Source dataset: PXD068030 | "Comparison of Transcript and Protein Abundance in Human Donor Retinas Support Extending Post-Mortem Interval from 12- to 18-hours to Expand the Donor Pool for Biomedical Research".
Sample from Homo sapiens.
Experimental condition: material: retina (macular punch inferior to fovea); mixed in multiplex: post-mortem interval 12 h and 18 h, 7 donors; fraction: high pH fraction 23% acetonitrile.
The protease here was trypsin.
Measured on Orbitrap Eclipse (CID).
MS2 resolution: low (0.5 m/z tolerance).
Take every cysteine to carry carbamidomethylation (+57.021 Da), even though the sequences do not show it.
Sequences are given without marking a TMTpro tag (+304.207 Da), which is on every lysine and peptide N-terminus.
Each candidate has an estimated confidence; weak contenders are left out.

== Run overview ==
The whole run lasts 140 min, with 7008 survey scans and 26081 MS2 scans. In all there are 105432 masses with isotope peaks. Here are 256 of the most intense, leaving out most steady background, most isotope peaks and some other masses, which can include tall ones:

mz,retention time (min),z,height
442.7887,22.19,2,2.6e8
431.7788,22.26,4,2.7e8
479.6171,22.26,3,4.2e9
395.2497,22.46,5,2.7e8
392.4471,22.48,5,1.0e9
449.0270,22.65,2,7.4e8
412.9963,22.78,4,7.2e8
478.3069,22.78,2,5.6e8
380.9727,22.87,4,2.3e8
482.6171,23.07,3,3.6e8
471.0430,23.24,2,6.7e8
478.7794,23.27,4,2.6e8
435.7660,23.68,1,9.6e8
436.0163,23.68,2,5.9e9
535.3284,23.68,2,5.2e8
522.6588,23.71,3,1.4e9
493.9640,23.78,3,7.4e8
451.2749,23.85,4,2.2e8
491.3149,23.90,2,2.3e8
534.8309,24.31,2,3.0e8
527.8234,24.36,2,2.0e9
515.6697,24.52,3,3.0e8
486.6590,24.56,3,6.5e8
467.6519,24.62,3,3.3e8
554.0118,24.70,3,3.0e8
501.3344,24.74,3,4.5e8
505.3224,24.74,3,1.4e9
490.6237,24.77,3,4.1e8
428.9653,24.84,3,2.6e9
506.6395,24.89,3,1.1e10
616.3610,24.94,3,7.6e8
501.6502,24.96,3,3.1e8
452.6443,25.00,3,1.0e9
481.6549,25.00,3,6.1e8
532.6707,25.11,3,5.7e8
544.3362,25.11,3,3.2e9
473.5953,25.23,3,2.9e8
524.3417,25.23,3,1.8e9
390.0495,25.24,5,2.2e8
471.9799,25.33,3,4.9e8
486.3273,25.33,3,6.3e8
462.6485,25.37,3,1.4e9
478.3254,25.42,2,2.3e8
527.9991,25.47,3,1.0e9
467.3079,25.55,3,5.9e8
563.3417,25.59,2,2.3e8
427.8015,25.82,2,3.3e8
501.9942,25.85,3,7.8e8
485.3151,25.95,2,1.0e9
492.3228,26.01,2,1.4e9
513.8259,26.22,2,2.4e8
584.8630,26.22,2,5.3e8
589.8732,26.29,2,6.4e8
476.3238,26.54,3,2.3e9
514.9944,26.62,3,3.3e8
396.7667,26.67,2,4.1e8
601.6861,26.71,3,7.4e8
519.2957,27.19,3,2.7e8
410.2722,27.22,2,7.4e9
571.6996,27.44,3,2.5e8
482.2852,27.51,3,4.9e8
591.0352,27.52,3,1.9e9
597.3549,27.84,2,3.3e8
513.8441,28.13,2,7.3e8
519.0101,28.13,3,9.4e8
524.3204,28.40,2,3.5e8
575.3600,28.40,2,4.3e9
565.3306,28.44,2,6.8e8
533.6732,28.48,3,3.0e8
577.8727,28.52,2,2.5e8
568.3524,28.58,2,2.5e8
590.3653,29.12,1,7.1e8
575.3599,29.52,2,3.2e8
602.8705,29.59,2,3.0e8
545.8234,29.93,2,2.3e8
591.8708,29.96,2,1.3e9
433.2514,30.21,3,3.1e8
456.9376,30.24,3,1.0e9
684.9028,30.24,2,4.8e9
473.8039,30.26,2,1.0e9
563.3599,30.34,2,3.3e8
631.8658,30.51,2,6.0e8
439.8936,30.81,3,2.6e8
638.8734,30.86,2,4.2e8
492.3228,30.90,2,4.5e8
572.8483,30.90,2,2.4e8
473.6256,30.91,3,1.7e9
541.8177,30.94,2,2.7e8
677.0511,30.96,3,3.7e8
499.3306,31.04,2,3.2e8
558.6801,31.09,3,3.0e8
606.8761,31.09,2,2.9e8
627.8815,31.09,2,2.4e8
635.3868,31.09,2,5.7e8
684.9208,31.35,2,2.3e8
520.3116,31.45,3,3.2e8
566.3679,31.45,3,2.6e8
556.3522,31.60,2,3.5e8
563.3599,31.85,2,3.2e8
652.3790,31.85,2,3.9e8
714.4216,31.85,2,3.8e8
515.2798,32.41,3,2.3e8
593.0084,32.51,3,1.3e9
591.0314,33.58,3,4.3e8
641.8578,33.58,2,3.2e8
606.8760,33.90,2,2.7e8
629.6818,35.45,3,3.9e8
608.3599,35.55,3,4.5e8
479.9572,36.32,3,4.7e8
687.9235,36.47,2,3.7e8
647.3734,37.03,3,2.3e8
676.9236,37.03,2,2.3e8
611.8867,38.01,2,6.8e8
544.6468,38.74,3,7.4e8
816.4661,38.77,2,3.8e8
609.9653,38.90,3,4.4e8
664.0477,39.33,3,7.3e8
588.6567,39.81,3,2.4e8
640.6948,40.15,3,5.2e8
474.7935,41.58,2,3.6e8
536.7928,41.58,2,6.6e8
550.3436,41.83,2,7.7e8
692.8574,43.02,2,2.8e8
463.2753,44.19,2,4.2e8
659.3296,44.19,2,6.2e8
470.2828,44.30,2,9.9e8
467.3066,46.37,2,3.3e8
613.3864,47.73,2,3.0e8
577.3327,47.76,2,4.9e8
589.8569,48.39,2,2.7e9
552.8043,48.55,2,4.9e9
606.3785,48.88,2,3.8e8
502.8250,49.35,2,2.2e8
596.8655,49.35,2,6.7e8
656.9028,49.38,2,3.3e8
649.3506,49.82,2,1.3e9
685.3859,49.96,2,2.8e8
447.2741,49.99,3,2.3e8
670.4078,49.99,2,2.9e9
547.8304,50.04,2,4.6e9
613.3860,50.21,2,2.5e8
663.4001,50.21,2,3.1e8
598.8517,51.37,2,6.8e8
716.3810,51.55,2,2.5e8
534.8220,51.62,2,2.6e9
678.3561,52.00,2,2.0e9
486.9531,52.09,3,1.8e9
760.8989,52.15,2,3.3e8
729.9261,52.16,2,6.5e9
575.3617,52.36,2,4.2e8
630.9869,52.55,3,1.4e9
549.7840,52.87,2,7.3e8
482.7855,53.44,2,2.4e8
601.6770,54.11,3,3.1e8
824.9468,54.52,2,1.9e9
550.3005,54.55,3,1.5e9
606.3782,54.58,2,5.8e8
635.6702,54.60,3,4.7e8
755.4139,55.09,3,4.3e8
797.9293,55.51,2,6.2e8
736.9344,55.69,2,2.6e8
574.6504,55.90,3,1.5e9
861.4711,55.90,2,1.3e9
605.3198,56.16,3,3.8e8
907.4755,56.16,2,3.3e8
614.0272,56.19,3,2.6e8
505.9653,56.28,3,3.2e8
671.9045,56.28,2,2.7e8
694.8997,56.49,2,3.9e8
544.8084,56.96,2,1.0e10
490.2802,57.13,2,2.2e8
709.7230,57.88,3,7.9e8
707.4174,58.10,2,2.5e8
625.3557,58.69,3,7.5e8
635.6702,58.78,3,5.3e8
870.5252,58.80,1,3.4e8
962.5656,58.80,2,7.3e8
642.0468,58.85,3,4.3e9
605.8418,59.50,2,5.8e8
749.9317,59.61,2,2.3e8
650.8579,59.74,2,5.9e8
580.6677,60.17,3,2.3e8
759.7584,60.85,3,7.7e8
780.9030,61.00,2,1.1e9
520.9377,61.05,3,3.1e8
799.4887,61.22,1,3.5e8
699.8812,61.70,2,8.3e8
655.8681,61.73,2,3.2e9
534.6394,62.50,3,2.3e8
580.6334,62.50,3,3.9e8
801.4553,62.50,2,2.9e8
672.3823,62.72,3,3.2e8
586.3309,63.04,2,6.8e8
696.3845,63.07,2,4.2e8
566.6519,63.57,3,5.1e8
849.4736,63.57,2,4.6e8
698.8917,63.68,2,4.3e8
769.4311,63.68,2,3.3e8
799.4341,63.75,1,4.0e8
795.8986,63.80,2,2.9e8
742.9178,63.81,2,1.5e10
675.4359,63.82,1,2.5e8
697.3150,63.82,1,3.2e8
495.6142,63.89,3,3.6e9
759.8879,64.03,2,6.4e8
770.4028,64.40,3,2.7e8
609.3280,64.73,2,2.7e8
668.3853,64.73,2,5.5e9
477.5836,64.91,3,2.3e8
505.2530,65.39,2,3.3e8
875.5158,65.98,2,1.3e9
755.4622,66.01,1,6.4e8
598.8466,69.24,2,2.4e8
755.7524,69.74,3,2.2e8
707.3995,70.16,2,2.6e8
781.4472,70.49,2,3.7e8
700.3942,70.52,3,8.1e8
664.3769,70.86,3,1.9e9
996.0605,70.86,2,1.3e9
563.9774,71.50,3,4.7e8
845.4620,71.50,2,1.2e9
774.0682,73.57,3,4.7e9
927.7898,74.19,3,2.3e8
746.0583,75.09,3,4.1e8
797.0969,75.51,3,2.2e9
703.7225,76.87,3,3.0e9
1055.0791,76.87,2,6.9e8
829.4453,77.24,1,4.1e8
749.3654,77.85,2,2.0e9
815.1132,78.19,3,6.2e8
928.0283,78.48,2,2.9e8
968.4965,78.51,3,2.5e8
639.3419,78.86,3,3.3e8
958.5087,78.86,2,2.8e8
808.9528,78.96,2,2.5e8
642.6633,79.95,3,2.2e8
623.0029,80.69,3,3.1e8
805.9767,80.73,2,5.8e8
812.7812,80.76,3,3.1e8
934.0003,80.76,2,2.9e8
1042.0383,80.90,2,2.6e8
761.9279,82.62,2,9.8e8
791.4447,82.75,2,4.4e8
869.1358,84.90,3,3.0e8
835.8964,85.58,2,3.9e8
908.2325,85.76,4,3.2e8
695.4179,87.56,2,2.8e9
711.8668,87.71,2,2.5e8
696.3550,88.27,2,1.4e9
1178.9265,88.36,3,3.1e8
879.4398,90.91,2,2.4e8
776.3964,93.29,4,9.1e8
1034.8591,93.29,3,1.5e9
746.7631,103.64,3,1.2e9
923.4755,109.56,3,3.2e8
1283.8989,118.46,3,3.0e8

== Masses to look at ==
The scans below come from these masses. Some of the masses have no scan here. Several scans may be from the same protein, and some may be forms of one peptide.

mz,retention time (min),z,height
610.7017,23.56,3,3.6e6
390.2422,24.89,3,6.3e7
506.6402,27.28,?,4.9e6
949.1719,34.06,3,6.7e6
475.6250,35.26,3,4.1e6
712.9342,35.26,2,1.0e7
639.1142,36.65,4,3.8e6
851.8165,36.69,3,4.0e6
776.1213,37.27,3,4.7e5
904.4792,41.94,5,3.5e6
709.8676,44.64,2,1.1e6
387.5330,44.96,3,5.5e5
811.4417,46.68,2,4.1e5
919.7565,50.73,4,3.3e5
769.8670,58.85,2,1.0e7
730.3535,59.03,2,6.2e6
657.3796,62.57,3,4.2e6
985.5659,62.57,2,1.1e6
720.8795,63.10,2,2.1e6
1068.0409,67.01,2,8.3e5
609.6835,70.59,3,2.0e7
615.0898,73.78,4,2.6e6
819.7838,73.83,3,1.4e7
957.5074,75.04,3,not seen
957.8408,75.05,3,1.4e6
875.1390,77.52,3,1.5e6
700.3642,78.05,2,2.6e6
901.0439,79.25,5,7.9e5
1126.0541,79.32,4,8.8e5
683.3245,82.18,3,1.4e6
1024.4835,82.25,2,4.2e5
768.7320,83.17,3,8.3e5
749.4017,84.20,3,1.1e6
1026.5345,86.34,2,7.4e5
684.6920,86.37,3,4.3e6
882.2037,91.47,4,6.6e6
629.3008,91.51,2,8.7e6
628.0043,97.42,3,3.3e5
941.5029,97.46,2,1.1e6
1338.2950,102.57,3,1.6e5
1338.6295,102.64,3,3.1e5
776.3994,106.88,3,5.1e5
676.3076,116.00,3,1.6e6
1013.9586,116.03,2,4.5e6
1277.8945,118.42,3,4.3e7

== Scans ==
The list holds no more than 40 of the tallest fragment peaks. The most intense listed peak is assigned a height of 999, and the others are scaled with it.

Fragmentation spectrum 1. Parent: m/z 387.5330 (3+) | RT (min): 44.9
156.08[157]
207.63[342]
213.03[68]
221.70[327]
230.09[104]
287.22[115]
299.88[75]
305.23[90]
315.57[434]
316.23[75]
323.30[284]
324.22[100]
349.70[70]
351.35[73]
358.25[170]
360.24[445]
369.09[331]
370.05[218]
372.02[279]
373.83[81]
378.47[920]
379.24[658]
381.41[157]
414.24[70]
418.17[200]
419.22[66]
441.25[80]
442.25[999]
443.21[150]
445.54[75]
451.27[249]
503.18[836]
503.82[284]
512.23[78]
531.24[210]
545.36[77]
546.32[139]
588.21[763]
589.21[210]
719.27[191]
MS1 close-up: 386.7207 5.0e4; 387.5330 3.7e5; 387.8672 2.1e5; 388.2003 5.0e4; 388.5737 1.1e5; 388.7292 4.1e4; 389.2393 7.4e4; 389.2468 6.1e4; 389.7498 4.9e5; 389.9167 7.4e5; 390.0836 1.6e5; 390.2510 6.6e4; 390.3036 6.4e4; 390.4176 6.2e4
Matched peaks:
442.25: b1
503.18: b6^2
588.21: y5
360.24: y6^2
315.57: b3^2
221.70: b1^2
372.02: b4^2
589.21: y5 isotope
531.24: y4
418.17: y3
719.27: y6
156.08: y1
443.21: b1 isotope
287.22: b2^2
545.36: a2
351.35: y6-18^2
414.24: a1
419.22: y3 isotope
Top hit: HMGLFDH
ID confidence: firm
Source protein: Isocitrate dehydrogenase [NAD] subunit alpha, mitochondrial (IDH3A, P50213)

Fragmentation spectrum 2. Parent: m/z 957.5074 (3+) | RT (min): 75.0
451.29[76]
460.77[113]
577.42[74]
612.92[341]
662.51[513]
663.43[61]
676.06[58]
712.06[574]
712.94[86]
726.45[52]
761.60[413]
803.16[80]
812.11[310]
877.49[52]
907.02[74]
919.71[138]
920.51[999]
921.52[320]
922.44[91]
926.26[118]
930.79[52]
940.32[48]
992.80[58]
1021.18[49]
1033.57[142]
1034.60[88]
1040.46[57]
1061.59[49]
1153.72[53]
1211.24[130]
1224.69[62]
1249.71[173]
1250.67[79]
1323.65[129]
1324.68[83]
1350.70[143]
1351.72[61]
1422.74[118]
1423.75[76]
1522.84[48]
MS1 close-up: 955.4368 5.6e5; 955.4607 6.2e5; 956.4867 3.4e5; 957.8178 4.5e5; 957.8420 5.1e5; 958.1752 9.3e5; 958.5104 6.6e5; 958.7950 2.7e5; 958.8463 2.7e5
Matched peaks:
920.51: y5
712.06: b10^2
662.51: b9^2
761.60: b11^2
612.92: b8^2
921.52: y5 isotope
812.11: b12^2
1033.57: y6
919.71: b14^2
1323.65: b9
1422.74: b10
460.77: y5^2
1034.60: y6 isotope
1324.68: b9 isotope
803.16: b12-18^2
451.29: y1
1423.75: b10 isotope
577.42: b7^2
1224.69: b8
877.49: b5
Top hit: INNACFEAVVVTNTIPQEDK
ID confidence: good
Source protein: Ribose-phosphate pyrophosphokinase 1 (PRPS1, P60891)

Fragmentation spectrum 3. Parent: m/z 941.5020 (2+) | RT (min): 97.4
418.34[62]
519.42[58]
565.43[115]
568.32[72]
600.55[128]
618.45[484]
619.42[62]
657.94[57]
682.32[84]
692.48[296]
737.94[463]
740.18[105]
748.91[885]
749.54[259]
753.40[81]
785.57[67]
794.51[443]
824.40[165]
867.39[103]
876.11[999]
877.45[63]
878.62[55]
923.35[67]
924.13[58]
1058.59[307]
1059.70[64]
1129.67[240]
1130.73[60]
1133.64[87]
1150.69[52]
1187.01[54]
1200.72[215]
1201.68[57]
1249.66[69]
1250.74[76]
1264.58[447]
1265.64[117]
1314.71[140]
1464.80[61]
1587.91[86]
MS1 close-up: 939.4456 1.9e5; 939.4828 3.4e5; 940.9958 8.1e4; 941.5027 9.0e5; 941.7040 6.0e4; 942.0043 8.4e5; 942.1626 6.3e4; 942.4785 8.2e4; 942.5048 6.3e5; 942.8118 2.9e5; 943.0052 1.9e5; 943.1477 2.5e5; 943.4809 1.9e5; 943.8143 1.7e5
Matched peaks:
618.45: b3
1264.58: y11
1058.59: b7
1129.67: b8
1200.72: b9
824.40: y7
1314.71: b10
600.55: b3-18
1265.64: y11 isotope
1587.91: b12
682.32: y5
753.40: y6
568.32: y4
1059.70: b7 isotope
418.34: b1
619.42: b3 isotope
1464.80: y13
1130.73: b8 isotope
519.42: b2
1201.68: b9 isotope
Top hit: LTVPDDIAANCIYL
ID confidence: firm
Source protein: N(G),N(G)-dimethylarginine dimethylaminohydrolase 1 (DDAH1, O94760)

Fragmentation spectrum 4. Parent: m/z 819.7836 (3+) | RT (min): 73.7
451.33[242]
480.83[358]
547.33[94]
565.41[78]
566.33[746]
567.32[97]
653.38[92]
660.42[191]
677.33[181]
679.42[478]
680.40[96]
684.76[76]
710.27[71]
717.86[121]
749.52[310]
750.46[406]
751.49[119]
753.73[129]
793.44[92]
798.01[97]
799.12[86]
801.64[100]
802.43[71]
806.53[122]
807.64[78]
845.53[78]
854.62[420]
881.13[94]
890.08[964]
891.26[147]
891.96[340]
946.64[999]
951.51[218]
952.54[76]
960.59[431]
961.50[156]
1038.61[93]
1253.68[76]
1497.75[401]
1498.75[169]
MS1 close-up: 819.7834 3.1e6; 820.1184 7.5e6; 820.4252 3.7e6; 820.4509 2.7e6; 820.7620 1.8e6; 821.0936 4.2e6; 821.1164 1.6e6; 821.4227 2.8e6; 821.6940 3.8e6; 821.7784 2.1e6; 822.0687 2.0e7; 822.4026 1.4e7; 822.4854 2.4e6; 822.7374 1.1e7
Matched peaks:
946.64: b14^2
890.08: b13^2
566.33: y2
679.42: y3
960.59: y6
854.62: b12^2
750.46: y4
1497.75: b10
480.83: y6^2
749.52: b10^2
451.33: y1
951.51: b5
660.42: b3
1498.75: b10 isotope
961.50: y6 isotope
753.73: y11^2
751.49: y4 isotope
567.32: y2 isotope
798.01: b11^2
680.40: y3 isotope
881.13: b13-18^2
547.33: b2
1038.61: b6
684.76: b9^2
952.54: b5 isotope
1253.68: b8
710.27: y10^2
Top hit: LEIYQSSQDEPIALDK
ID confidence: firm
Source protein: Nucleolar protein 4-like (NOL4L, Q96MY1)

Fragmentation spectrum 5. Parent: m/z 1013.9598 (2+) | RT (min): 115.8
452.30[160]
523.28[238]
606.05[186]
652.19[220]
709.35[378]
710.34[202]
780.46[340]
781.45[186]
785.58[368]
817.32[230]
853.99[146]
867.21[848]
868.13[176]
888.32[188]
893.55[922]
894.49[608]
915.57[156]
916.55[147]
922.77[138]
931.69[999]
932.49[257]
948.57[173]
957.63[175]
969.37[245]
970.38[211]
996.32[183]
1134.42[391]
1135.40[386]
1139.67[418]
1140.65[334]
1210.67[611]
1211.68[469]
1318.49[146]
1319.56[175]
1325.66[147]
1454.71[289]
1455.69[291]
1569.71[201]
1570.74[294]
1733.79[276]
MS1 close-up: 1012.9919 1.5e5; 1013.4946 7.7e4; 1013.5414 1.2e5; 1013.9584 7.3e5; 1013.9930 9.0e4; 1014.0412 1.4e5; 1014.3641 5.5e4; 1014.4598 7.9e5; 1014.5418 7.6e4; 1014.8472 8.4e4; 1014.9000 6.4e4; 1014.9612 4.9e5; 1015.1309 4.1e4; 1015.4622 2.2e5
Matched peaks:
893.55: b5
1210.67: b8
894.49: b5 isotope
1211.68: b8 isotope
1139.67: b7
1134.42: y9
709.35: b3
780.46: b4
1140.65: b7 isotope
1455.69: b10 isotope
1454.71: b10
523.28: b2
817.32: y6
710.34: b3 isotope
1569.71: b11
888.32: y7
781.45: b4 isotope
452.30: b1
1325.66: b9
1318.49: y11
Top hit: FAWAIDMADEDYEF
ID confidence: firm
Source protein: DNA topoisomerase 1 (TOP1, P11387)

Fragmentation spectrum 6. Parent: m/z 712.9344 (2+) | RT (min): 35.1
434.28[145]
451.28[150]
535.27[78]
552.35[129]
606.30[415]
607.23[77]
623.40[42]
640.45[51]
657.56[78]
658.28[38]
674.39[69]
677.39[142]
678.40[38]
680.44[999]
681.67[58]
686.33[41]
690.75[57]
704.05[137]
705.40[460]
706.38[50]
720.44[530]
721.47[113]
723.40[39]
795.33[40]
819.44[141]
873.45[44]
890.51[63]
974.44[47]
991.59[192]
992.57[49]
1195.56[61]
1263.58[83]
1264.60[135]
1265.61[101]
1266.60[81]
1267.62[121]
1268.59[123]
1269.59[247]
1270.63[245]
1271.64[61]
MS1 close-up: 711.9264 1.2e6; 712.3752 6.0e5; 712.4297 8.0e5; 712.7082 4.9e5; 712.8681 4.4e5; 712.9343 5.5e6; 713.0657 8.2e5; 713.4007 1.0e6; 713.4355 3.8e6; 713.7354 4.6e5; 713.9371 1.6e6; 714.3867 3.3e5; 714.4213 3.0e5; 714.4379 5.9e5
Matched peaks:
720.44: y4
705.40: b4
606.30: b3
991.59: y7
451.28: y1
434.28: b1 or y1-17
677.39: a4
819.44: y5
704.05: parent-18^2
552.35: y2
721.47: y4 isotope
607.23: b3 isotope
890.51: y6
706.38: b4 isotope
992.57: y7 isotope
974.44: b7
873.45: b6
623.40: y3
Top hit: ETAVPATK
ID confidence: firm
Source protein: Echinoderm microtubule-associated protein-like 1 (EML1, O00423)

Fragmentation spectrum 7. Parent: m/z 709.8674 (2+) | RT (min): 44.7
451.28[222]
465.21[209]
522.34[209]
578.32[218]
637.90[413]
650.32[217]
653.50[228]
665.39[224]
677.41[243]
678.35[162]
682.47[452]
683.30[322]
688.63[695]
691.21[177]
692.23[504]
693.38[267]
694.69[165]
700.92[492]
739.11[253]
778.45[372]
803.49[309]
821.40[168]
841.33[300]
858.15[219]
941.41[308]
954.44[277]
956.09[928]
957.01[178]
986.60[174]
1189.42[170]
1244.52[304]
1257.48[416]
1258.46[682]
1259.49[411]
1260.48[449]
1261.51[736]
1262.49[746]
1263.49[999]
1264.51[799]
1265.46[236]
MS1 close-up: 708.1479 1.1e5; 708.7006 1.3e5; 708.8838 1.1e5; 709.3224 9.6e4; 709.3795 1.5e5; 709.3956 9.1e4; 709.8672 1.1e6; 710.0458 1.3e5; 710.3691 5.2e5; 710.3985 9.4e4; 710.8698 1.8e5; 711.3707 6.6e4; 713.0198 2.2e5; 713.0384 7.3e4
Matched peaks:
700.92: parent-18^2
778.45: b4
941.41: b5
1244.52: b8
841.33: y7
954.44: y8
665.39: b3
578.32: b2
465.21: b1
Top hit: CISIYSSER
ID confidence: good
Source protein: Semaphorin-7A (SEMA7A, O75326)

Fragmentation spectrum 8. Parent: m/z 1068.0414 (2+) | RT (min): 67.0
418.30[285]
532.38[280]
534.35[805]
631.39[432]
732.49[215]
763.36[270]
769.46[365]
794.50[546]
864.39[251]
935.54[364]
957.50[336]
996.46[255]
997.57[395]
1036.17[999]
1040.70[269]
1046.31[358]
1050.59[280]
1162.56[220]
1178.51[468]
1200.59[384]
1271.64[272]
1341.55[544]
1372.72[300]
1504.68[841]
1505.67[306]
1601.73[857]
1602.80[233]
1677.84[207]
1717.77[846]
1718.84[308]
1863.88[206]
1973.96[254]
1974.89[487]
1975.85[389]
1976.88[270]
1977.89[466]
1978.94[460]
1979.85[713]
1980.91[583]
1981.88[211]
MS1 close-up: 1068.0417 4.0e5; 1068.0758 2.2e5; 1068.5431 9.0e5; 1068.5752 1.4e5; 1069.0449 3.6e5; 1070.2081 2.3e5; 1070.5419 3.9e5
Matched peaks:
1601.73: b12
1717.77: y15
1504.68: y13
534.35: y4
794.50: b4
1341.55: y12
1178.51: y11
631.39: b3
1200.59: b7
935.54: y9
957.50: b5
1718.84: y15 isotope
1505.67: y13 isotope
1372.72: b9
418.30: b1
532.38: b2
1271.64: b8
763.36: y7
864.39: y8
1602.80: b12 isotope
1863.88: b14
Top hit: INVYYNEATGGN(+0.98)YVPR
ID confidence: firm
Source protein: Tubulin beta-4A chain (TUBB4A, P04350)

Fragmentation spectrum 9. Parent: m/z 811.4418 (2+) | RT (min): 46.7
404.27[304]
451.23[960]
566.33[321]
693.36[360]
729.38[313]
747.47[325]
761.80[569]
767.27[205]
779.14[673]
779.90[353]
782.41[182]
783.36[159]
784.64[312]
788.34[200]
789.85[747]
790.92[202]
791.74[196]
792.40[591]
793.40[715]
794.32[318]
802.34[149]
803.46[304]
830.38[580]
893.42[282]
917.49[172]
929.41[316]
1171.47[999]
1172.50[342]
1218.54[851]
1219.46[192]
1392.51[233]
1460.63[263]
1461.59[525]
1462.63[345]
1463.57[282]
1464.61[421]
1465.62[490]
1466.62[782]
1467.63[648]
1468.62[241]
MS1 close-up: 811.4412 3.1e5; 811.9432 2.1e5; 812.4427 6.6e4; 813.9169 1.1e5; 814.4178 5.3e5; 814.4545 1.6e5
Matched peaks:
1171.47: b7
451.23: y1
1218.54: y7
792.40: b4
830.38: y4
693.36: b3
1172.50: b7 isotope
566.33: y2
929.41: y5
729.38: y3
404.27: b1
893.42: b5
1219.46: y7 isotope
802.34: parent-18^2
Top hit: VCEVTYDK
ID confidence: firm
Source protein: Protein tyrosine phosphatase type IVA 3 (PTP4A3, O75365)

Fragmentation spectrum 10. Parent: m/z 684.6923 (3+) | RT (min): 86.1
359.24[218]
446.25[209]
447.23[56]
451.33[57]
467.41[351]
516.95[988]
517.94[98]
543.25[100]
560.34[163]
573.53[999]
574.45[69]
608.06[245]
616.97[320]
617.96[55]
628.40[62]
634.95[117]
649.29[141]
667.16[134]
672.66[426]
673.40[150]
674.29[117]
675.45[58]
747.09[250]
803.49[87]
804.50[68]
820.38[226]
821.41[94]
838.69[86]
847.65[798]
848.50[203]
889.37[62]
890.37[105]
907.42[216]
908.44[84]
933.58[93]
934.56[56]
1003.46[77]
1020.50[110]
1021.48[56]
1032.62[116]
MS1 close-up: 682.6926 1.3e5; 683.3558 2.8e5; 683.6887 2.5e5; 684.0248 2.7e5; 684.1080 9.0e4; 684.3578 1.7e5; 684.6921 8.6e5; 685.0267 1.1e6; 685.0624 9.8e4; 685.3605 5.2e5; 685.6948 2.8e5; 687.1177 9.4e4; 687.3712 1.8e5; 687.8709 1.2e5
Matched peaks:
573.53: b8^2
516.95: b7^2
847.65: b13^2
467.41: b6^2
616.97: y11^2 or b9^2
747.09: b11^2
608.06: b9-18^2 or y11-18^2
820.38: y7
359.24: y3
907.42: y8
446.25: y4
560.34: y5
673.40: b4-18 or y6-18
1032.62: b7
1020.50: y9
890.37: y8-17
543.25: y5-17
821.41: y7 isotope
933.58: b6
838.69: b13-18^2
908.44: y8 isotope
1003.46: y9-17
889.37: y8-18
934.56: b6 isotope
1021.48: y9 isotope
447.23: y4 isotope
Top hit: SGLEELVLSEMNSPSR
ID confidence: good
Source protein: GRIP1-associated protein 1 (GRIPAP1, Q4V328)

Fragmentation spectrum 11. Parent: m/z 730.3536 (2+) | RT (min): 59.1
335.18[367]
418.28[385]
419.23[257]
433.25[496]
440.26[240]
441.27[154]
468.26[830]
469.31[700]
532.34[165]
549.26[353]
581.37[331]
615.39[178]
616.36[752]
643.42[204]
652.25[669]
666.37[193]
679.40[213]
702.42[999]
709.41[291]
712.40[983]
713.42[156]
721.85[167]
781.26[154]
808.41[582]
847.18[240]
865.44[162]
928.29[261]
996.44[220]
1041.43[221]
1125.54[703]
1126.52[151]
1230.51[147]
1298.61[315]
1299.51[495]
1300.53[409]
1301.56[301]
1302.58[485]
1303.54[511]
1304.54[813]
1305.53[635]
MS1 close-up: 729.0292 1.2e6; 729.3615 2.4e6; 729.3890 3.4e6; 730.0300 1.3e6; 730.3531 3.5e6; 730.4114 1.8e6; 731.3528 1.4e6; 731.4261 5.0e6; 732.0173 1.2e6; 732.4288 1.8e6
Matched peaks:
1125.54: b7
652.25: y5
808.41: b4
335.18: y2
928.29: y7
419.23: b1
1041.43: y8
996.44: b6
679.40: b3
532.34: b2
865.44: b5
781.26: y6
1126.52: b7 isotope
Top hit: NIFEGMECR
ID confidence: firm
Source protein: Dihydropyrimidinase-related protein 2 (DPYSL2, Q16555)

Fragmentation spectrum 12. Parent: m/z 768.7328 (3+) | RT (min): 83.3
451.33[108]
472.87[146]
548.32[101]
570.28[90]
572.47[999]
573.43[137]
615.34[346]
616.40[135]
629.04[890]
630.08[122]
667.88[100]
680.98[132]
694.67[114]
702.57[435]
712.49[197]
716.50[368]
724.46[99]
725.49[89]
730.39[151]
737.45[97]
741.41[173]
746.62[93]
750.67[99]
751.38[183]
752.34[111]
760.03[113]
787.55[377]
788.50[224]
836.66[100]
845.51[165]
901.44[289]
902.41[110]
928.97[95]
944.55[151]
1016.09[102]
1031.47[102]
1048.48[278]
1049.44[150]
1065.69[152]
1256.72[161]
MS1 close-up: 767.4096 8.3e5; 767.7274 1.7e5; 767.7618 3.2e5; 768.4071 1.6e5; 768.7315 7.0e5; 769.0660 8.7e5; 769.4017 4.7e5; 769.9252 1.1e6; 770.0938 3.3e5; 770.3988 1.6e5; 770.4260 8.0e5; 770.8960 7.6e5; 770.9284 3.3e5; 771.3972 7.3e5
Matched peaks:
572.47: b8^2 or y10-18^2
629.04: b9^2
702.57: b10^2
615.34: y5
901.44: y8
1048.48: y9
845.51: b5
1256.72: b9
1065.69: b17^2
730.39: y6
944.55: b6
1049.44: y9 isotope
616.40: y5 isotope
680.98: y12^2
902.41: y8 isotope
451.33: y8^2
1016.09: b16^2
1031.47: y9-17
548.32: b2
836.66: b13-18^2
750.67: b11-18^2
Top hit: DQPSLVQAIFNGDPDEVR
ID confidence: firm
Source protein: Serine/threonine-protein phosphatase 6 regulatory ankyrin repeat subunit A (ANKRD28, O15084)

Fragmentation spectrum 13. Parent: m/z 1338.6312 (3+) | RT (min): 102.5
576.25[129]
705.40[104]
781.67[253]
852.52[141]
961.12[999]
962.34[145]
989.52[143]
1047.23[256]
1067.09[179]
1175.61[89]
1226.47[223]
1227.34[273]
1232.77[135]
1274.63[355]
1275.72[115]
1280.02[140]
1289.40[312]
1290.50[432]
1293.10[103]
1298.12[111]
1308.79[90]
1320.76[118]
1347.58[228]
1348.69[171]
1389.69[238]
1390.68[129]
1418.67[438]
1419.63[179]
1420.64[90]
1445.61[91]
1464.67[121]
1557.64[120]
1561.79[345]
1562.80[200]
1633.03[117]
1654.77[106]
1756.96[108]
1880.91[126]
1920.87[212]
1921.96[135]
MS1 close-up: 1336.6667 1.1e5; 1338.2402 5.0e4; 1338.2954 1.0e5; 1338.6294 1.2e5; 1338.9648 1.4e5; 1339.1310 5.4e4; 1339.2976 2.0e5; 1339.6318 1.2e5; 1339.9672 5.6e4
Matched peaks:
961.12: b14^2
1418.67: y13
1290.50: y11
1274.63: b8
1561.79: b11
1047.23: y19^2
781.67: b11^2
1389.69: b9
1347.58: y12
1226.47: y22^2
1920.87: b14
1562.80: b11 isotope
1067.09: b16^2
1348.69: y12 isotope
989.52: b6 or y8-18
852.52: b5
1232.77: b19-18^2
1921.96: b14 isotope
1390.68: b9 isotope
576.25: b3
1880.91: y17
1275.72: b8 isotope
1298.12: b20^2
1654.77: y29^2
705.40: b4
1175.61: b7
Top hit: VGDEFHWVN(+0.98)GDPFDPDTFTIAGPGECVFVEPTR as its M+1 isotope
ID confidence: good
Source protein: C-type lectin domain family 2 member L (CLEC2L, P0C7M8)

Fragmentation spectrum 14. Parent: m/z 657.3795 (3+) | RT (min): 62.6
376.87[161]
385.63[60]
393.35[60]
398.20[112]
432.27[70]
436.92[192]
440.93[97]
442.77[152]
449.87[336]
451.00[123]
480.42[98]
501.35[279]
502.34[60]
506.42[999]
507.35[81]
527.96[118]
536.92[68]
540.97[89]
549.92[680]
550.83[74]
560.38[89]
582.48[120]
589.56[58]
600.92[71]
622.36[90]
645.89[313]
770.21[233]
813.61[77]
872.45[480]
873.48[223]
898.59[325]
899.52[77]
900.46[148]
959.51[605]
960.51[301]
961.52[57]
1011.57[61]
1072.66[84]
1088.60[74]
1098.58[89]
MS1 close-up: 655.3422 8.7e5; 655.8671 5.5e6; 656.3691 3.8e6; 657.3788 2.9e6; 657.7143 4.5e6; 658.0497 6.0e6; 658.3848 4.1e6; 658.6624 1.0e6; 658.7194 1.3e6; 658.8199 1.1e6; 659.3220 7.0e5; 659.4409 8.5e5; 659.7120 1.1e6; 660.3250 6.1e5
Matched peaks:
506.42: b7^2
549.92: b8^2
959.51: y9
872.45: y8
449.87: b6^2
898.59: b15^2 or b6
960.51: y9 isotope
501.35: b2
770.21: b12^2
873.48: y8 isotope
436.92: y8^2
527.96: y10-18^2
480.42: y9^2
1098.58: b8
540.97: b8-18^2
1072.66: y10
813.61: b13^2
600.92: y11^2
432.27: y4
536.92: y10^2
1011.57: b7
502.34: b2 isotope
589.56: b9-18^2
Top hit: PVPTAQLSPTEISAVR
ID confidence: good
Source protein: Nucleolar protein 4-like (NOL4L, Q96MY1)

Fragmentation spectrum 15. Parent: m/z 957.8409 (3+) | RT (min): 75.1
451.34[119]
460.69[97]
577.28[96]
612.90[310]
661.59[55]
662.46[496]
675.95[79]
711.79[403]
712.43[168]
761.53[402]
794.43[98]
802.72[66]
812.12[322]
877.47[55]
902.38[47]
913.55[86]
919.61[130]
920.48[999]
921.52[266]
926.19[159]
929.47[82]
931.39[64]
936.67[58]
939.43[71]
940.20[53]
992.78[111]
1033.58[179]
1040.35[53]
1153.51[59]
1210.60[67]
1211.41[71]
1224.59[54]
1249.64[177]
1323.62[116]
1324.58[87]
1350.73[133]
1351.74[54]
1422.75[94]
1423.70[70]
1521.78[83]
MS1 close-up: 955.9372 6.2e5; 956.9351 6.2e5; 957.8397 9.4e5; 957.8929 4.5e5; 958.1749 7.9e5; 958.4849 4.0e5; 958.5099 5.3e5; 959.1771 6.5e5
Relative to scan 2, the neutral mass is about 1.00 Da heavier. Recurring here: scan 2's b10, b10^2, b11^2, b12^2, y1, y5, y5^2 and y6.
Matched peaks:
920.48: y5
662.46: b9^2
711.79: b10^2
761.53: b11^2
812.12: b12^2
612.90: b8^2
921.52: y5 isotope
1033.58: y6
1249.64: y8
1350.73: y9
451.34: y1
1323.62: b9
460.69: y5^2
577.28: b7^2
1422.75: b10
1324.58: b9 isotope
1521.78: b11
675.95: y9^2
1211.41: b19^2
1423.70: b10 isotope
1153.51: b7
877.47: b5
1224.59: b8
1351.74: y9 isotope
Top hit: INNACFEAVVVTN(+0.98)TIPQEDK
ID confidence: good
Source protein: Ribose-phosphate pyrophosphokinase 1 (PRPS1, P60891)

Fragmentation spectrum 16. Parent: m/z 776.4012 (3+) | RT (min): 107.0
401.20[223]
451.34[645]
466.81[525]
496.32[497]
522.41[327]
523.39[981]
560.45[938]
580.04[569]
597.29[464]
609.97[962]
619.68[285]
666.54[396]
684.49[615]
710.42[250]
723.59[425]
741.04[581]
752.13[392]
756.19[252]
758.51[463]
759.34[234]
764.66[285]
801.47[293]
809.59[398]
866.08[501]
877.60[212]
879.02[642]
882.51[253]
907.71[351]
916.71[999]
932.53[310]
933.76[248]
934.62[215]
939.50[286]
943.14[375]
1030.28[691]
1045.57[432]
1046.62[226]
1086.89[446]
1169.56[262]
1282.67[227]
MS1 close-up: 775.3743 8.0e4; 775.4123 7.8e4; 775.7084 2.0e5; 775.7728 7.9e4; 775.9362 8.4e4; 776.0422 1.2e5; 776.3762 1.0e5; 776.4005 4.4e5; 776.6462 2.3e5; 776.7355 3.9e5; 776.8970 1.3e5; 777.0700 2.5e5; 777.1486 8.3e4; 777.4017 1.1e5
Matched peaks:
916.71: b15^2
1030.28: b17^2
866.08: b14^2
496.32: y4
597.29: y5
1086.89: b18^2
1045.57: b7
723.59: b11^2
809.59: b13^2
752.13: b12^2
907.71: b15-18^2
932.53: b6
801.47: b5
939.50: y9
1169.56: y11
882.51: y8
710.42: y6
1282.67: y12
1046.62: b7 isotope
401.20: b5^2
877.60: y16^2
Top hit: DGPLNMILDDGGDLTNLIH
ID confidence: firm
Source protein: Adenosylhomocysteinase (AHCY, P23526)

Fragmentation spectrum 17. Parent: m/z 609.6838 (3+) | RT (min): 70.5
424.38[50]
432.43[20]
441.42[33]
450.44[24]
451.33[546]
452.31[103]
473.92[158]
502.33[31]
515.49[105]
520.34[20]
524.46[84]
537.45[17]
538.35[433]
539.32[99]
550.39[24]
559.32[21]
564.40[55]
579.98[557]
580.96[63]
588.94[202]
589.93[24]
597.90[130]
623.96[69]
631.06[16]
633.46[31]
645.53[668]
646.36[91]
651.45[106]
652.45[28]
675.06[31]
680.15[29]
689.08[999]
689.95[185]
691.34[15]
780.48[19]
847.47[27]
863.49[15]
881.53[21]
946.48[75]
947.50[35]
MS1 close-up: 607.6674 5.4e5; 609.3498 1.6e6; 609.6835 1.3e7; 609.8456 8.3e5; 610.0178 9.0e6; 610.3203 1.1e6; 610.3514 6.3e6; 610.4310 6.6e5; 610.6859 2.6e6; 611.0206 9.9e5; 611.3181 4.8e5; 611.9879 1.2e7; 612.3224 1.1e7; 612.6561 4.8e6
Matched peaks:
689.08: b10^2
645.53: b9^2
579.98: b8-18^2
451.33: y1
538.35: y2
588.94: b8^2
473.92: b6^2
651.45: y3
515.49: b7-18^2 or b2-18
452.31: y1 isotope
539.32: y2 isotope
524.46: b7^2
946.48: b6
424.38: b5^2
947.50: b6 isotope
441.42: y5^2
652.45: y3 isotope
847.47: b5
881.53: y5
780.48: y4
Top hit: DLQDAVTELSK
ID confidence: firm
Source protein: FYVE and coiled-coil domain-containing protein 1 (FYCO1, Q9BQS8)

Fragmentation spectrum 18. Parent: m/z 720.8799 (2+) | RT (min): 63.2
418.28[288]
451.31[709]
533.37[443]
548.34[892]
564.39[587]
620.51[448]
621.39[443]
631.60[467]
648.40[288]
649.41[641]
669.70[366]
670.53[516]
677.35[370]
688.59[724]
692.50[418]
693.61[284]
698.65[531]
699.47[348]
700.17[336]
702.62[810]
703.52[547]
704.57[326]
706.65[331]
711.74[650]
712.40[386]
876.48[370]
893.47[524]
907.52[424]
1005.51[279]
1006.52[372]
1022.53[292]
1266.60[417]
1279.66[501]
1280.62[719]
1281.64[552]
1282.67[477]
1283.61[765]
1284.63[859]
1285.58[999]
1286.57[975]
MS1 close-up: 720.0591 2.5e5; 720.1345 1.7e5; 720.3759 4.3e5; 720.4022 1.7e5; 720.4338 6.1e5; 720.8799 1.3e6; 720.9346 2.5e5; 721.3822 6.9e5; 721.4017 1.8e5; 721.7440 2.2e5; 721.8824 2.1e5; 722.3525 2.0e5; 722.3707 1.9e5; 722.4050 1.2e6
Matched peaks:
548.34: y4
711.74: parent-18^2
649.41: a3
564.39: b2
893.47: b5
1266.60: b8
1006.52: b6
677.35: y5 or b3
418.28: y3-17
1005.51: y8
Top hit: MQLSEIMER
ID confidence: firm
Source protein: Nucleolar protein 14 (NOP14, P78316)

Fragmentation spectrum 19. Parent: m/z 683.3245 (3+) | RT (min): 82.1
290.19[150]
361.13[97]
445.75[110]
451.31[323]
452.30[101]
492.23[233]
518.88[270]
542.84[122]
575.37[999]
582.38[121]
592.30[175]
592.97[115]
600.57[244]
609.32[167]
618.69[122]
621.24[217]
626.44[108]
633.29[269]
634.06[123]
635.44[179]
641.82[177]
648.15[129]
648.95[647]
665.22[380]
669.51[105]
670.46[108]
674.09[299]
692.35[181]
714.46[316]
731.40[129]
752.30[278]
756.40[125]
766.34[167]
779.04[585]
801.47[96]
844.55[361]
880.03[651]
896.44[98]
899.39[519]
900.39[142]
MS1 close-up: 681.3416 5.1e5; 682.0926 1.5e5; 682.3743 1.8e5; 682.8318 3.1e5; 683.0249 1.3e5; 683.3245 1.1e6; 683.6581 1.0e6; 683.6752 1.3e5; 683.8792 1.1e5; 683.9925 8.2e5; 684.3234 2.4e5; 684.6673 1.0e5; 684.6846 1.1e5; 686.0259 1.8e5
Matched peaks:
575.37: b7^2
880.03: b12^2
648.95: b8^2
779.04: b10^2
899.39: y7
844.55: b11^2
714.46: b9^2
752.30: y6
492.23: y4
621.24: y5
692.35: b3
635.44: y10^2
290.19: y2
900.39: y7 isotope
626.44: y10-18^2
361.13: y3
Top hit: NCISEQLFMEMADR
ID confidence: firm
Source protein: Alpha-N-acetylgalactosaminidase (NAGA, P17050)

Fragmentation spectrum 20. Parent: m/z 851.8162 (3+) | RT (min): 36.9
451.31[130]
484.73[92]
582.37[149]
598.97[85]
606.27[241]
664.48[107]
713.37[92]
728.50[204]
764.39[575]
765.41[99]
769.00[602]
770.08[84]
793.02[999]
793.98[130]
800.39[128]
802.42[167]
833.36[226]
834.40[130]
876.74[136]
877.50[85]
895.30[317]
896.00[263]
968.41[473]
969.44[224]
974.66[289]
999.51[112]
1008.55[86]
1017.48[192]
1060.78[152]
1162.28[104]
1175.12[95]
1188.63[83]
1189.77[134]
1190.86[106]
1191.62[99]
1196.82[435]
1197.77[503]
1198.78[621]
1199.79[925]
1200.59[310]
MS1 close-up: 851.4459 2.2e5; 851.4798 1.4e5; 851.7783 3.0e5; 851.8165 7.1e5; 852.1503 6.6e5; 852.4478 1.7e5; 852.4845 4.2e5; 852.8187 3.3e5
Matched peaks:
769.00: y8^2
764.39: y4
1196.82: y5
895.30: b11^2
974.66: y12^2
606.27: b3
833.36: y9^2
1017.48: b7
802.42: b5
1060.78: y14^2
876.74: y10^2
451.31: y1
999.51: b7-18 or b13-18^2
765.41: y4 isotope
1008.55: b13^2
598.97: y5^2
Top hit: ETAPVSQPENKPESK
ID confidence: firm
Source protein: BAG family molecular chaperone regulator 3 (BAG3, O95817)

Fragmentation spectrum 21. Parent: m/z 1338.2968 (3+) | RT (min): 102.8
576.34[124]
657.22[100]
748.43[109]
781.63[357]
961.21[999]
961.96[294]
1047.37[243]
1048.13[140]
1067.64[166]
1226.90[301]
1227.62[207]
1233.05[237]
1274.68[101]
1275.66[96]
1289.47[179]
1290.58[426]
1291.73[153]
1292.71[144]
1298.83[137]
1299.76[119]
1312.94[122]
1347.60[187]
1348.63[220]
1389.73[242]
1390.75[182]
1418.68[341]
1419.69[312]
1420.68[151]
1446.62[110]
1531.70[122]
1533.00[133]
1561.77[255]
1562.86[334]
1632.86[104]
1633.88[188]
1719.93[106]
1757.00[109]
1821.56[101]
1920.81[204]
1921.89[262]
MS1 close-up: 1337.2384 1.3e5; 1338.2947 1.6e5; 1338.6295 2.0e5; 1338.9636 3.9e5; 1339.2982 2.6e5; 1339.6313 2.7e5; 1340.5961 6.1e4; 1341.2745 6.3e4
Matched peaks:
961.21: b14^2
1290.58: y11
781.63: b11^2
1418.68: y13
1226.90: y22^2
1921.89: b14 isotope
1561.77: b11
1047.37: y19^2
1389.73: b9
1233.05: b19-17^2 or b19-18^2
1920.81: b14
1347.60: y12
1390.75: b9 isotope
1291.73: y11 isotope
576.34: b3
1531.70: y14
1312.94: y24^2
1446.62: b10
748.43: y6
1632.86: y15
1274.68: b8
1275.66: b8 isotope
Top hit: VGDEFHWVN(+0.98)GDPFDPDTFTIAGPGECVFVEPTR
ID confidence: fair
Source protein: C-type lectin domain family 2 member L (CLEC2L, P0C7M8), if the peptide is right

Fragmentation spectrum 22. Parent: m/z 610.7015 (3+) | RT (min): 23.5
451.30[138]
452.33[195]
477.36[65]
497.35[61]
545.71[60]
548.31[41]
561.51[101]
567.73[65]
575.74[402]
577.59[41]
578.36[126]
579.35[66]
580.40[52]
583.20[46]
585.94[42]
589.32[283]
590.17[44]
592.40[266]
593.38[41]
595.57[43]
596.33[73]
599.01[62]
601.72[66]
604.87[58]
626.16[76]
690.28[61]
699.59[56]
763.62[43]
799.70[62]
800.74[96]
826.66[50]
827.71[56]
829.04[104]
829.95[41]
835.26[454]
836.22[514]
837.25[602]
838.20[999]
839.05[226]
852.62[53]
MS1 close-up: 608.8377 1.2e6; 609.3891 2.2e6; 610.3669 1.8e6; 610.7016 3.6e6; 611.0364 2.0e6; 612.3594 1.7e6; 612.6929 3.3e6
Matched peaks:
837.25: y4
451.30: y1
561.51: b4^2
Top hit: KQQQEEK
ID confidence: tentative
Source protein: FYVE and coiled-coil domain-containing protein 1 (FYCO1, Q9BQS8), if the peptide is right

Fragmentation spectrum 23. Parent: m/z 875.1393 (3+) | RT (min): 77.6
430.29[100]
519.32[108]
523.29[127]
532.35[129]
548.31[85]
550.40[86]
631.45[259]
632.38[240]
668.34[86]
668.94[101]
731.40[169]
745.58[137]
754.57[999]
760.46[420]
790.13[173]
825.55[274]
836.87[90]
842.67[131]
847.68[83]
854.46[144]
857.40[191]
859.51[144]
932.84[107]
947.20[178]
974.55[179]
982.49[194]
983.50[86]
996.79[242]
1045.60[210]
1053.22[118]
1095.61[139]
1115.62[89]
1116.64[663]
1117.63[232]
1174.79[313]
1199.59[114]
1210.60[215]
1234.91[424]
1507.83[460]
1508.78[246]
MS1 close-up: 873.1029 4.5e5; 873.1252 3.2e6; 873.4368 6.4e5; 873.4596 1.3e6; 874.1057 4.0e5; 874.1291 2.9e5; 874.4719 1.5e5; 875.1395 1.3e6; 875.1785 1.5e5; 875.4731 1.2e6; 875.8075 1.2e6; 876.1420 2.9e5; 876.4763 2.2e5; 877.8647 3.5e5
Matched peaks:
754.57: y13^2
1116.64: b8
1507.83: y13
760.46: b4
1174.79: b19^2
825.55: y15^2
631.45: b3
1508.78: y13 isotope
996.79: b16^2
632.38: y5
1117.63: b8 isotope
1210.60: y10
1045.60: b7
982.49: y8
974.55: b6
947.20: b15^2
790.13: y14^2
731.40: y6
859.51: b5
1095.61: y9
745.58: y13-18^2
532.35: b2
523.29: b7^2
1053.22: b17^2
519.32: y4
932.84: y17^2
430.29: b5^2
983.50: y8 isotope
548.31: y9^2
Top hit: LNVEVDAAPTVDLNHVLNETR
ID confidence: firm

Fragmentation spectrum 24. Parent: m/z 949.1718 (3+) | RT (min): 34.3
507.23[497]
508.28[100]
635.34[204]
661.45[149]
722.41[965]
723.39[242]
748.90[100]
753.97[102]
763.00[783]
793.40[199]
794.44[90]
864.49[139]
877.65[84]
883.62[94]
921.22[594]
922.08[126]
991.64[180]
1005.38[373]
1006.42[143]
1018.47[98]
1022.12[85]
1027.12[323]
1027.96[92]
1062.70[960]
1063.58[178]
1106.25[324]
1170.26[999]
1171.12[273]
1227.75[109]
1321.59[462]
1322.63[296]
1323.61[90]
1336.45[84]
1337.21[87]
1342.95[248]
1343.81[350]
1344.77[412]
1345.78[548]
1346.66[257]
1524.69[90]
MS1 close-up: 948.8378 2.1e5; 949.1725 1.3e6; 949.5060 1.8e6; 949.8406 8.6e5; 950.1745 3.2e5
Matched peaks:
1170.26: y19^2
722.41: y4
1062.70: b17^2
763.00: b10^2
921.22: y13^2
507.23: b2
1321.59: y11
1005.38: b8
1106.25: y17^2
1027.12: b16^2
1322.63: y11 isotope
723.39: y4 isotope
635.34: b4
793.40: y5
991.64: b15^2
661.45: y11^2
1006.42: b8 isotope
864.49: y6
1227.75: y20^2
753.97: b10-18^2
508.28: b2 isotope
1018.47: b16-17^2 or b16-18^2
883.62: b13^2
794.44: y5 isotope
1524.69: b10
1022.12: y15^2
877.65: y12^2
Top hit: SDGAPASDSKPGSSEAAPSSK
ID confidence: firm
Source protein: Brain acid soluble protein 1 (BASP1, P80723)

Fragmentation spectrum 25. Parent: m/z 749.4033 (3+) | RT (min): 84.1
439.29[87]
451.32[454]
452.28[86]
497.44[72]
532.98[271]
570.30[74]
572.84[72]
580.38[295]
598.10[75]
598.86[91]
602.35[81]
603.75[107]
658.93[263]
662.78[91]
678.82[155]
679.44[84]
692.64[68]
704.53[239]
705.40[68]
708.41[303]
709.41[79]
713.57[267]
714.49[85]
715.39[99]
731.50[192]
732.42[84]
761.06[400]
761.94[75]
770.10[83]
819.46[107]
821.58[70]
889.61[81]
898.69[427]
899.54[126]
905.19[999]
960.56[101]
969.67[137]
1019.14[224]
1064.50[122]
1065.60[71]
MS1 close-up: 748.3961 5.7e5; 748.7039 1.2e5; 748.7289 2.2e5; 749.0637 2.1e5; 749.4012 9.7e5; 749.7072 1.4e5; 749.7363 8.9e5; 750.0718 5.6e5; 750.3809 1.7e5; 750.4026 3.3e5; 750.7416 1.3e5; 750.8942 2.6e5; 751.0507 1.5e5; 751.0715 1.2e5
Matched peaks:
451.32: y1
898.69: b13^2
761.06: b11-18^2
708.41: y3
580.38: y2
532.98: b7^2
713.57: b10^2
704.53: b10-18^2
1064.50: b7
662.78: b9^2
452.28: y1 isotope
770.10: b11^2
889.61: b13-18^2
709.41: y3 isotope
497.44: b6^2
1065.60: b7 isotope
821.58: y4
Top hit: AM(+15.99)LDELAMETLQEK
ID confidence: fair
Other candidates: GTENQFAEPFLQEK (speculative)
Source protein: GRIP1-associated protein 1 (GRIPAP1, Q4V328), if the peptide is right

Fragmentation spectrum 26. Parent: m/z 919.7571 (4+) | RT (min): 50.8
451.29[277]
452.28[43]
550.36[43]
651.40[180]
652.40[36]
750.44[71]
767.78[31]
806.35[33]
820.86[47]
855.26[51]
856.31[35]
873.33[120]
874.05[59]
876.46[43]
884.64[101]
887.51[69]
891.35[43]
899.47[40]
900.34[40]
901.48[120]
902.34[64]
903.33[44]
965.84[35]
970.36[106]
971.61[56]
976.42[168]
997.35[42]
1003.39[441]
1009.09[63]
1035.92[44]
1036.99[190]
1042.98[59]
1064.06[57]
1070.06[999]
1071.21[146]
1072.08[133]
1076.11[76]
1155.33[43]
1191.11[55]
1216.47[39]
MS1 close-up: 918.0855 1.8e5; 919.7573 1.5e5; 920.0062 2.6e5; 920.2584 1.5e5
Matched peaks:
451.29: y1
651.40: y3
873.33: b12^2
750.44: y4
887.51: b7
1191.11: b19^2
550.36: y2
452.28: y1 isotope
1216.47: b10
652.40: y3 isotope
Top hit: AQGPAASAEEPKPVEAPAANSDQTVTVK
ID confidence: good
Source protein: Brain acid soluble protein 1 (BASP1, P80723)

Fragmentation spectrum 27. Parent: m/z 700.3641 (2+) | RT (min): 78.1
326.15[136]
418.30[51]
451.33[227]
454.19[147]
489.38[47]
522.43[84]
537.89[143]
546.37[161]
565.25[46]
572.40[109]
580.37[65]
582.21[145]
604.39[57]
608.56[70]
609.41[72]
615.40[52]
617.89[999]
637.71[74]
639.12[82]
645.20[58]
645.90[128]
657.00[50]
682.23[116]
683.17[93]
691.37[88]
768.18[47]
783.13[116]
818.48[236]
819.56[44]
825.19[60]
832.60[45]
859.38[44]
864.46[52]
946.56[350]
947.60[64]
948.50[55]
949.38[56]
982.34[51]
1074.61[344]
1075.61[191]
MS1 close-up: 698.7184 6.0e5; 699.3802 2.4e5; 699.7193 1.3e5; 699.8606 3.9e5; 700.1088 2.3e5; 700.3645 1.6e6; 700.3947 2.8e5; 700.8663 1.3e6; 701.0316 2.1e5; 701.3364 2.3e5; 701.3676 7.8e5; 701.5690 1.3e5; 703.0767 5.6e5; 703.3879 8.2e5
Matched peaks:
946.56: b6
1074.61: b7
818.48: b5
1075.61: b7 isotope
454.19: y3
582.21: y4
326.15: y2
691.37: parent-18^2
947.60: b6 isotope
604.39: b3
418.30: b1
982.34: y8
489.38: b2
565.25: y4-17
819.56: b5 isotope
Top hit: LADTLQQCF
ID confidence: firm
Source protein: FYVE and coiled-coil domain-containing protein 1 (FYCO1, Q9BQS8)

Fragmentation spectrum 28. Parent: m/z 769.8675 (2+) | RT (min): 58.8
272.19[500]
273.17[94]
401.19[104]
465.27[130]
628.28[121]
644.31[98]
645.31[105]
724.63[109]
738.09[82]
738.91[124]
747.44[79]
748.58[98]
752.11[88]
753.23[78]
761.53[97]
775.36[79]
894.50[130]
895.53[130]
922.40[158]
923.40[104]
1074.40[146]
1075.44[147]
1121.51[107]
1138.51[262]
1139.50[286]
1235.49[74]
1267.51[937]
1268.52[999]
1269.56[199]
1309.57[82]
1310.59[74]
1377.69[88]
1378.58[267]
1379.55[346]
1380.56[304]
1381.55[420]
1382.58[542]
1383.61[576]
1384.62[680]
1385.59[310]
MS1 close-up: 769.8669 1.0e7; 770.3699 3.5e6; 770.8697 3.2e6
Matched peaks:
1267.51: b7
272.19: y2
1138.51: b6
922.40: b4
1074.40: y8
465.27: b1
628.28: b2
401.19: y3
923.40: b4 isotope
747.44: a3
775.36: b3
Top hit: CYFFSEEPR
ID confidence: firm
Source protein: C-type lectin domain family 2 member L (CLEC2L, P0C7M8)

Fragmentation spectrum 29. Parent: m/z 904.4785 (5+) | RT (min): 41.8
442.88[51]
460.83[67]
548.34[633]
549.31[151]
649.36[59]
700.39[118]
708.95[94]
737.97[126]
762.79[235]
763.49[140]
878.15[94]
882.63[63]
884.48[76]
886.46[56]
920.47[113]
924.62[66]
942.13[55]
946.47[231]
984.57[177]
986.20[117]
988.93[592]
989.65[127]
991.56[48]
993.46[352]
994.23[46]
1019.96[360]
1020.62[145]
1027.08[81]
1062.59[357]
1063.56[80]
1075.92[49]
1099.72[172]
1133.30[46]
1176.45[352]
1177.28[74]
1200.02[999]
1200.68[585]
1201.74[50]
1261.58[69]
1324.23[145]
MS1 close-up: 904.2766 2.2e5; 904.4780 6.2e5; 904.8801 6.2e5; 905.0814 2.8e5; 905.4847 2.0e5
Matched peaks:
1200.02: b29^3
548.34: y2
1019.96: b23^3
1062.59: b17^2
1176.45: b28^3
762.79: b10^2
1099.72: b26^3
549.31: y2 isotope
1324.23: b33^3 or y21-18^2
986.20: b22^3
920.47: y6
1027.08: b16^2
1261.58: b31^3
460.83: y6^2
649.36: y3
991.56: y7
Top hit: SDGAPASDSKPGSSEAAPSSKETPAATEAPSSTPK as its M+1 isotope
ID confidence: good
Source protein: Brain acid soluble protein 1 (BASP1, P80723)

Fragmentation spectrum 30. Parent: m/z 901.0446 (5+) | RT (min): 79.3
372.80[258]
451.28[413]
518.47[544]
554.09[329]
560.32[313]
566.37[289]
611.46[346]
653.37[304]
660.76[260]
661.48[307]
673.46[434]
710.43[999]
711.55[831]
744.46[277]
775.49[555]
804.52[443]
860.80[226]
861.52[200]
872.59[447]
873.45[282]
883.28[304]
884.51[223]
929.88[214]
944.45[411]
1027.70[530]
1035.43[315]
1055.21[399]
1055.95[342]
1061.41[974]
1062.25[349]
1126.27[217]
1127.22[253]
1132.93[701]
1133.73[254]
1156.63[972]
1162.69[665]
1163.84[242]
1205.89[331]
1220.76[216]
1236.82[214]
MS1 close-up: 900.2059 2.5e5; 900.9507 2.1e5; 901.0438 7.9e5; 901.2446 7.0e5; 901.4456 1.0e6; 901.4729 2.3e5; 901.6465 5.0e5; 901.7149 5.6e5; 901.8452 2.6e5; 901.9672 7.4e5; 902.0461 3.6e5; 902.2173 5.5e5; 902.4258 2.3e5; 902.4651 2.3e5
Matched peaks:
710.43: y4
1061.41: y24^3
1027.70: y23^3
872.59: b6
673.46: b4
451.28: y1
1055.95: b17^2
560.32: b3
653.37: y3
566.37: y2
873.45: b6 isotope
744.46: b5
372.80: b5^2
Top hit: AALLAQYADVTDEEDEADEKDDSGATTMNIGSDK
ID confidence: good
Source protein: Coiled-coil domain-containing protein 43 (CCDC43, Q96MW1)

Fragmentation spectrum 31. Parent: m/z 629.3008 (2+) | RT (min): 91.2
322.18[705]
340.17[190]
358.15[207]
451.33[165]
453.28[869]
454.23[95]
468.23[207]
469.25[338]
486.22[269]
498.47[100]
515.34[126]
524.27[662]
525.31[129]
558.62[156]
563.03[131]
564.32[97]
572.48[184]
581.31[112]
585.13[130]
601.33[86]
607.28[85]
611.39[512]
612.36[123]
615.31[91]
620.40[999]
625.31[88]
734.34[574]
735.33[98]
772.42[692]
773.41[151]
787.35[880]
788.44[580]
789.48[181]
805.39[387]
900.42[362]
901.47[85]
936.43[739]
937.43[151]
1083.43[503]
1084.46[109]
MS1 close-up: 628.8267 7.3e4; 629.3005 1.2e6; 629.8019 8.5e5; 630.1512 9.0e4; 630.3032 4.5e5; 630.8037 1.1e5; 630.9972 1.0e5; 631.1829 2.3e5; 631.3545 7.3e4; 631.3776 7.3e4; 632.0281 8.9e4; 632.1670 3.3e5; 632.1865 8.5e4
Matched peaks: -
Top hit: no confident match

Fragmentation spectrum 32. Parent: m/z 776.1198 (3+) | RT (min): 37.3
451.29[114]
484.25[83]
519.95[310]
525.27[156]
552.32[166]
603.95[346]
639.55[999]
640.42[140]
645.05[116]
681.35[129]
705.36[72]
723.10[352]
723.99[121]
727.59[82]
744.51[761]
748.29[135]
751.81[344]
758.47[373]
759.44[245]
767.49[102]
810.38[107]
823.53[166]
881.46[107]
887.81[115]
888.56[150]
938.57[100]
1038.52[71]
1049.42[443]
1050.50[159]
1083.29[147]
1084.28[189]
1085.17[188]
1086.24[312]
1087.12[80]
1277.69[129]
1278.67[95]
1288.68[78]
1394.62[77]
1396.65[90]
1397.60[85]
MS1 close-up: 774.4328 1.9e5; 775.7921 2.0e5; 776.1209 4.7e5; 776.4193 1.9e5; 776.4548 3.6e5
Matched peaks:
639.55: b7^2
744.51: y12^2
1049.42: y7
723.10: b9^2
603.95: b6^2
519.95: b4^2
552.32: y2
823.53: b11^2
1050.50: y7 isotope
525.27: y7^2
1277.69: b7
681.35: y3
645.05: y10^2
887.81: b12^2
451.29: y1
881.46: y5
810.38: y4
938.57: b13^2
1278.67: b7 isotope
484.25: b3^2
1288.68: y10
1038.52: b4
Top hit: KTEAPAAPAAQ(+0.98)ETK
ID confidence: firm
Source protein: Brain acid soluble protein 1 (BASP1, P80723)

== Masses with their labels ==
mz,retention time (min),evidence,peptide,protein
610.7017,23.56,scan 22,KQQQEEK (uncertain),"FYCO1, if the peptide is right"
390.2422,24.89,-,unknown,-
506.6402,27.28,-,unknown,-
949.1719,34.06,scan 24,SDGAPASDSKPGSSEAAPSSK,BASP1
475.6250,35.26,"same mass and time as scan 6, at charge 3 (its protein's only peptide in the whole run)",ETAVPATK,EML1 (rests on one peptide)
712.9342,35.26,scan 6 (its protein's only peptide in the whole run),ETAVPATK,EML1 (rests on one peptide)
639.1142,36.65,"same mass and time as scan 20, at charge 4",ETAPVSQPENKPESK,BAG3
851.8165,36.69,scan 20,ETAPVSQPENKPESK,BAG3
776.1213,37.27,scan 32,KTEAPAAPAAQ(+0.98)ETK,BASP1
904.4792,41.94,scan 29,SDGAPASDSKPGSSEAAPSSKETPAATEAPSSTPK as its M+1 isotope,BASP1
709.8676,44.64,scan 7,CISIYSSER,SEMA7A
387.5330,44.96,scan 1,HMGLFDH,IDH3A
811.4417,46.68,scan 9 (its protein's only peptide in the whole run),VCEVTYDK,PTP4A3 (rests on one peptide)
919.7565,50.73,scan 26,AQGPAASAEEPKPVEAPAANSDQTVTVK,BASP1
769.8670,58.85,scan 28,CYFFSEEPR,CLEC2L
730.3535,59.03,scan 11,NIFEGMECR,DPYSL2
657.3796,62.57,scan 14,PVPTAQLSPTEISAVR,NOL4L
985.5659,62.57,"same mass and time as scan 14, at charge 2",PVPTAQLSPTEISAVR,NOL4L
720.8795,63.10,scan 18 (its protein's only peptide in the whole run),MQLSEIMER,NOP14 (rests on one peptide)
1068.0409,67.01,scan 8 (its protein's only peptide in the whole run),INVYYNEATGGN(+0.98)YVPR,TUBB4A (rests on one peptide)
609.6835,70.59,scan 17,DLQDAVTELSK,FYCO1
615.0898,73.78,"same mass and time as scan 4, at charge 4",LEIYQSSQDEPIALDK,NOL4L
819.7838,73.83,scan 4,LEIYQSSQDEPIALDK,NOL4L
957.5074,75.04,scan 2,INNACFEAVVVTNTIPQEDK,PRPS1
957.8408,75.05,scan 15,INNACFEAVVVTN(+0.98)TIPQEDK,PRPS1
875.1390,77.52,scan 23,LNVEVDAAPTVDLNHVLNETR,-
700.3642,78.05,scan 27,LADTLQQCF,FYCO1
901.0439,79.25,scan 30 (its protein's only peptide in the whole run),AALLAQYADVTDEEDEADEKDDSGATTMNIGSDK,CCDC43 (rests on one peptide)
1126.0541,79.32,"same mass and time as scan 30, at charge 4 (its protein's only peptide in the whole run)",AALLAQYADVTDEEDEADEKDDSGATTMNIGSDK,CCDC43 (rests on one peptide)
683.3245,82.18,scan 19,NCISEQLFMEMADR,NAGA
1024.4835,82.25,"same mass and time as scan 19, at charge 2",NCISEQLFMEMADR,NAGA
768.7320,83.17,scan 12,DQPSLVQAIFNGDPDEVR,ANKRD28
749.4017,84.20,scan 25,AM(+15.99)LDELAMETLQEK (uncertain),"GRIPAP1, if the peptide is right"
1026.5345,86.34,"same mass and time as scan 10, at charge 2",SGLEELVLSEMNSPSR,GRIPAP1
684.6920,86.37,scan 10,SGLEELVLSEMNSPSR,GRIPAP1
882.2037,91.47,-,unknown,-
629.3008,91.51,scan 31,unknown,-
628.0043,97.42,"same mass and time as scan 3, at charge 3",LTVPDDIAANCIYL,DDAH1
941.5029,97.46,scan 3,LTVPDDIAANCIYL,DDAH1
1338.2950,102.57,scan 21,VGDEFHWVN(+0.98)GDPFDPDTFTIAGPGECVFVEPTR (uncertain),"CLEC2L, if the peptide is right"
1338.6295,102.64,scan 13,VGDEFHWVN(+0.98)GDPFDPDTFTIAGPGECVFVEPTR as its M+1 isotope,CLEC2L
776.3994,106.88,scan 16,DGPLNMILDDGGDLTNLIH,AHCY
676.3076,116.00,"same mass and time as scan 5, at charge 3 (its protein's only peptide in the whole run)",FAWAIDMADEDYEF,TOP1 (rests on one peptide)
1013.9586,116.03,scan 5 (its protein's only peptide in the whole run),FAWAIDMADEDYEF,TOP1 (rests on one peptide)
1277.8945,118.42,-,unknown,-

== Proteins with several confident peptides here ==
- Scans 4 and 14: 2 peptides of Nucleolar protein 4-like (NOL4L, Q96MY1). These scans cover residues 289-304 and 393-408 of its 436 residues.
- Scans 13 and 28: 2 peptides of C-type lectin domain family 2 member L (CLEC2L, P0C7M8). These scans cover residues 111-119 and 162-194 of its 214 residues. Scan 21 may belong here too.
- Scans 17 and 27: 2 peptides of FYVE and coiled-coil domain-containing protein 1 (FYCO1, Q9BQS8). These scans cover residues 16-26 and 117-125 of its 1478 residues. Scan 22 may belong here too.
- Scans 24, 26, 29 and 32: 4 peptides of Brain acid soluble protein 1 (BASP1, P80723). These scans cover residues 150-226 of its 227 residues.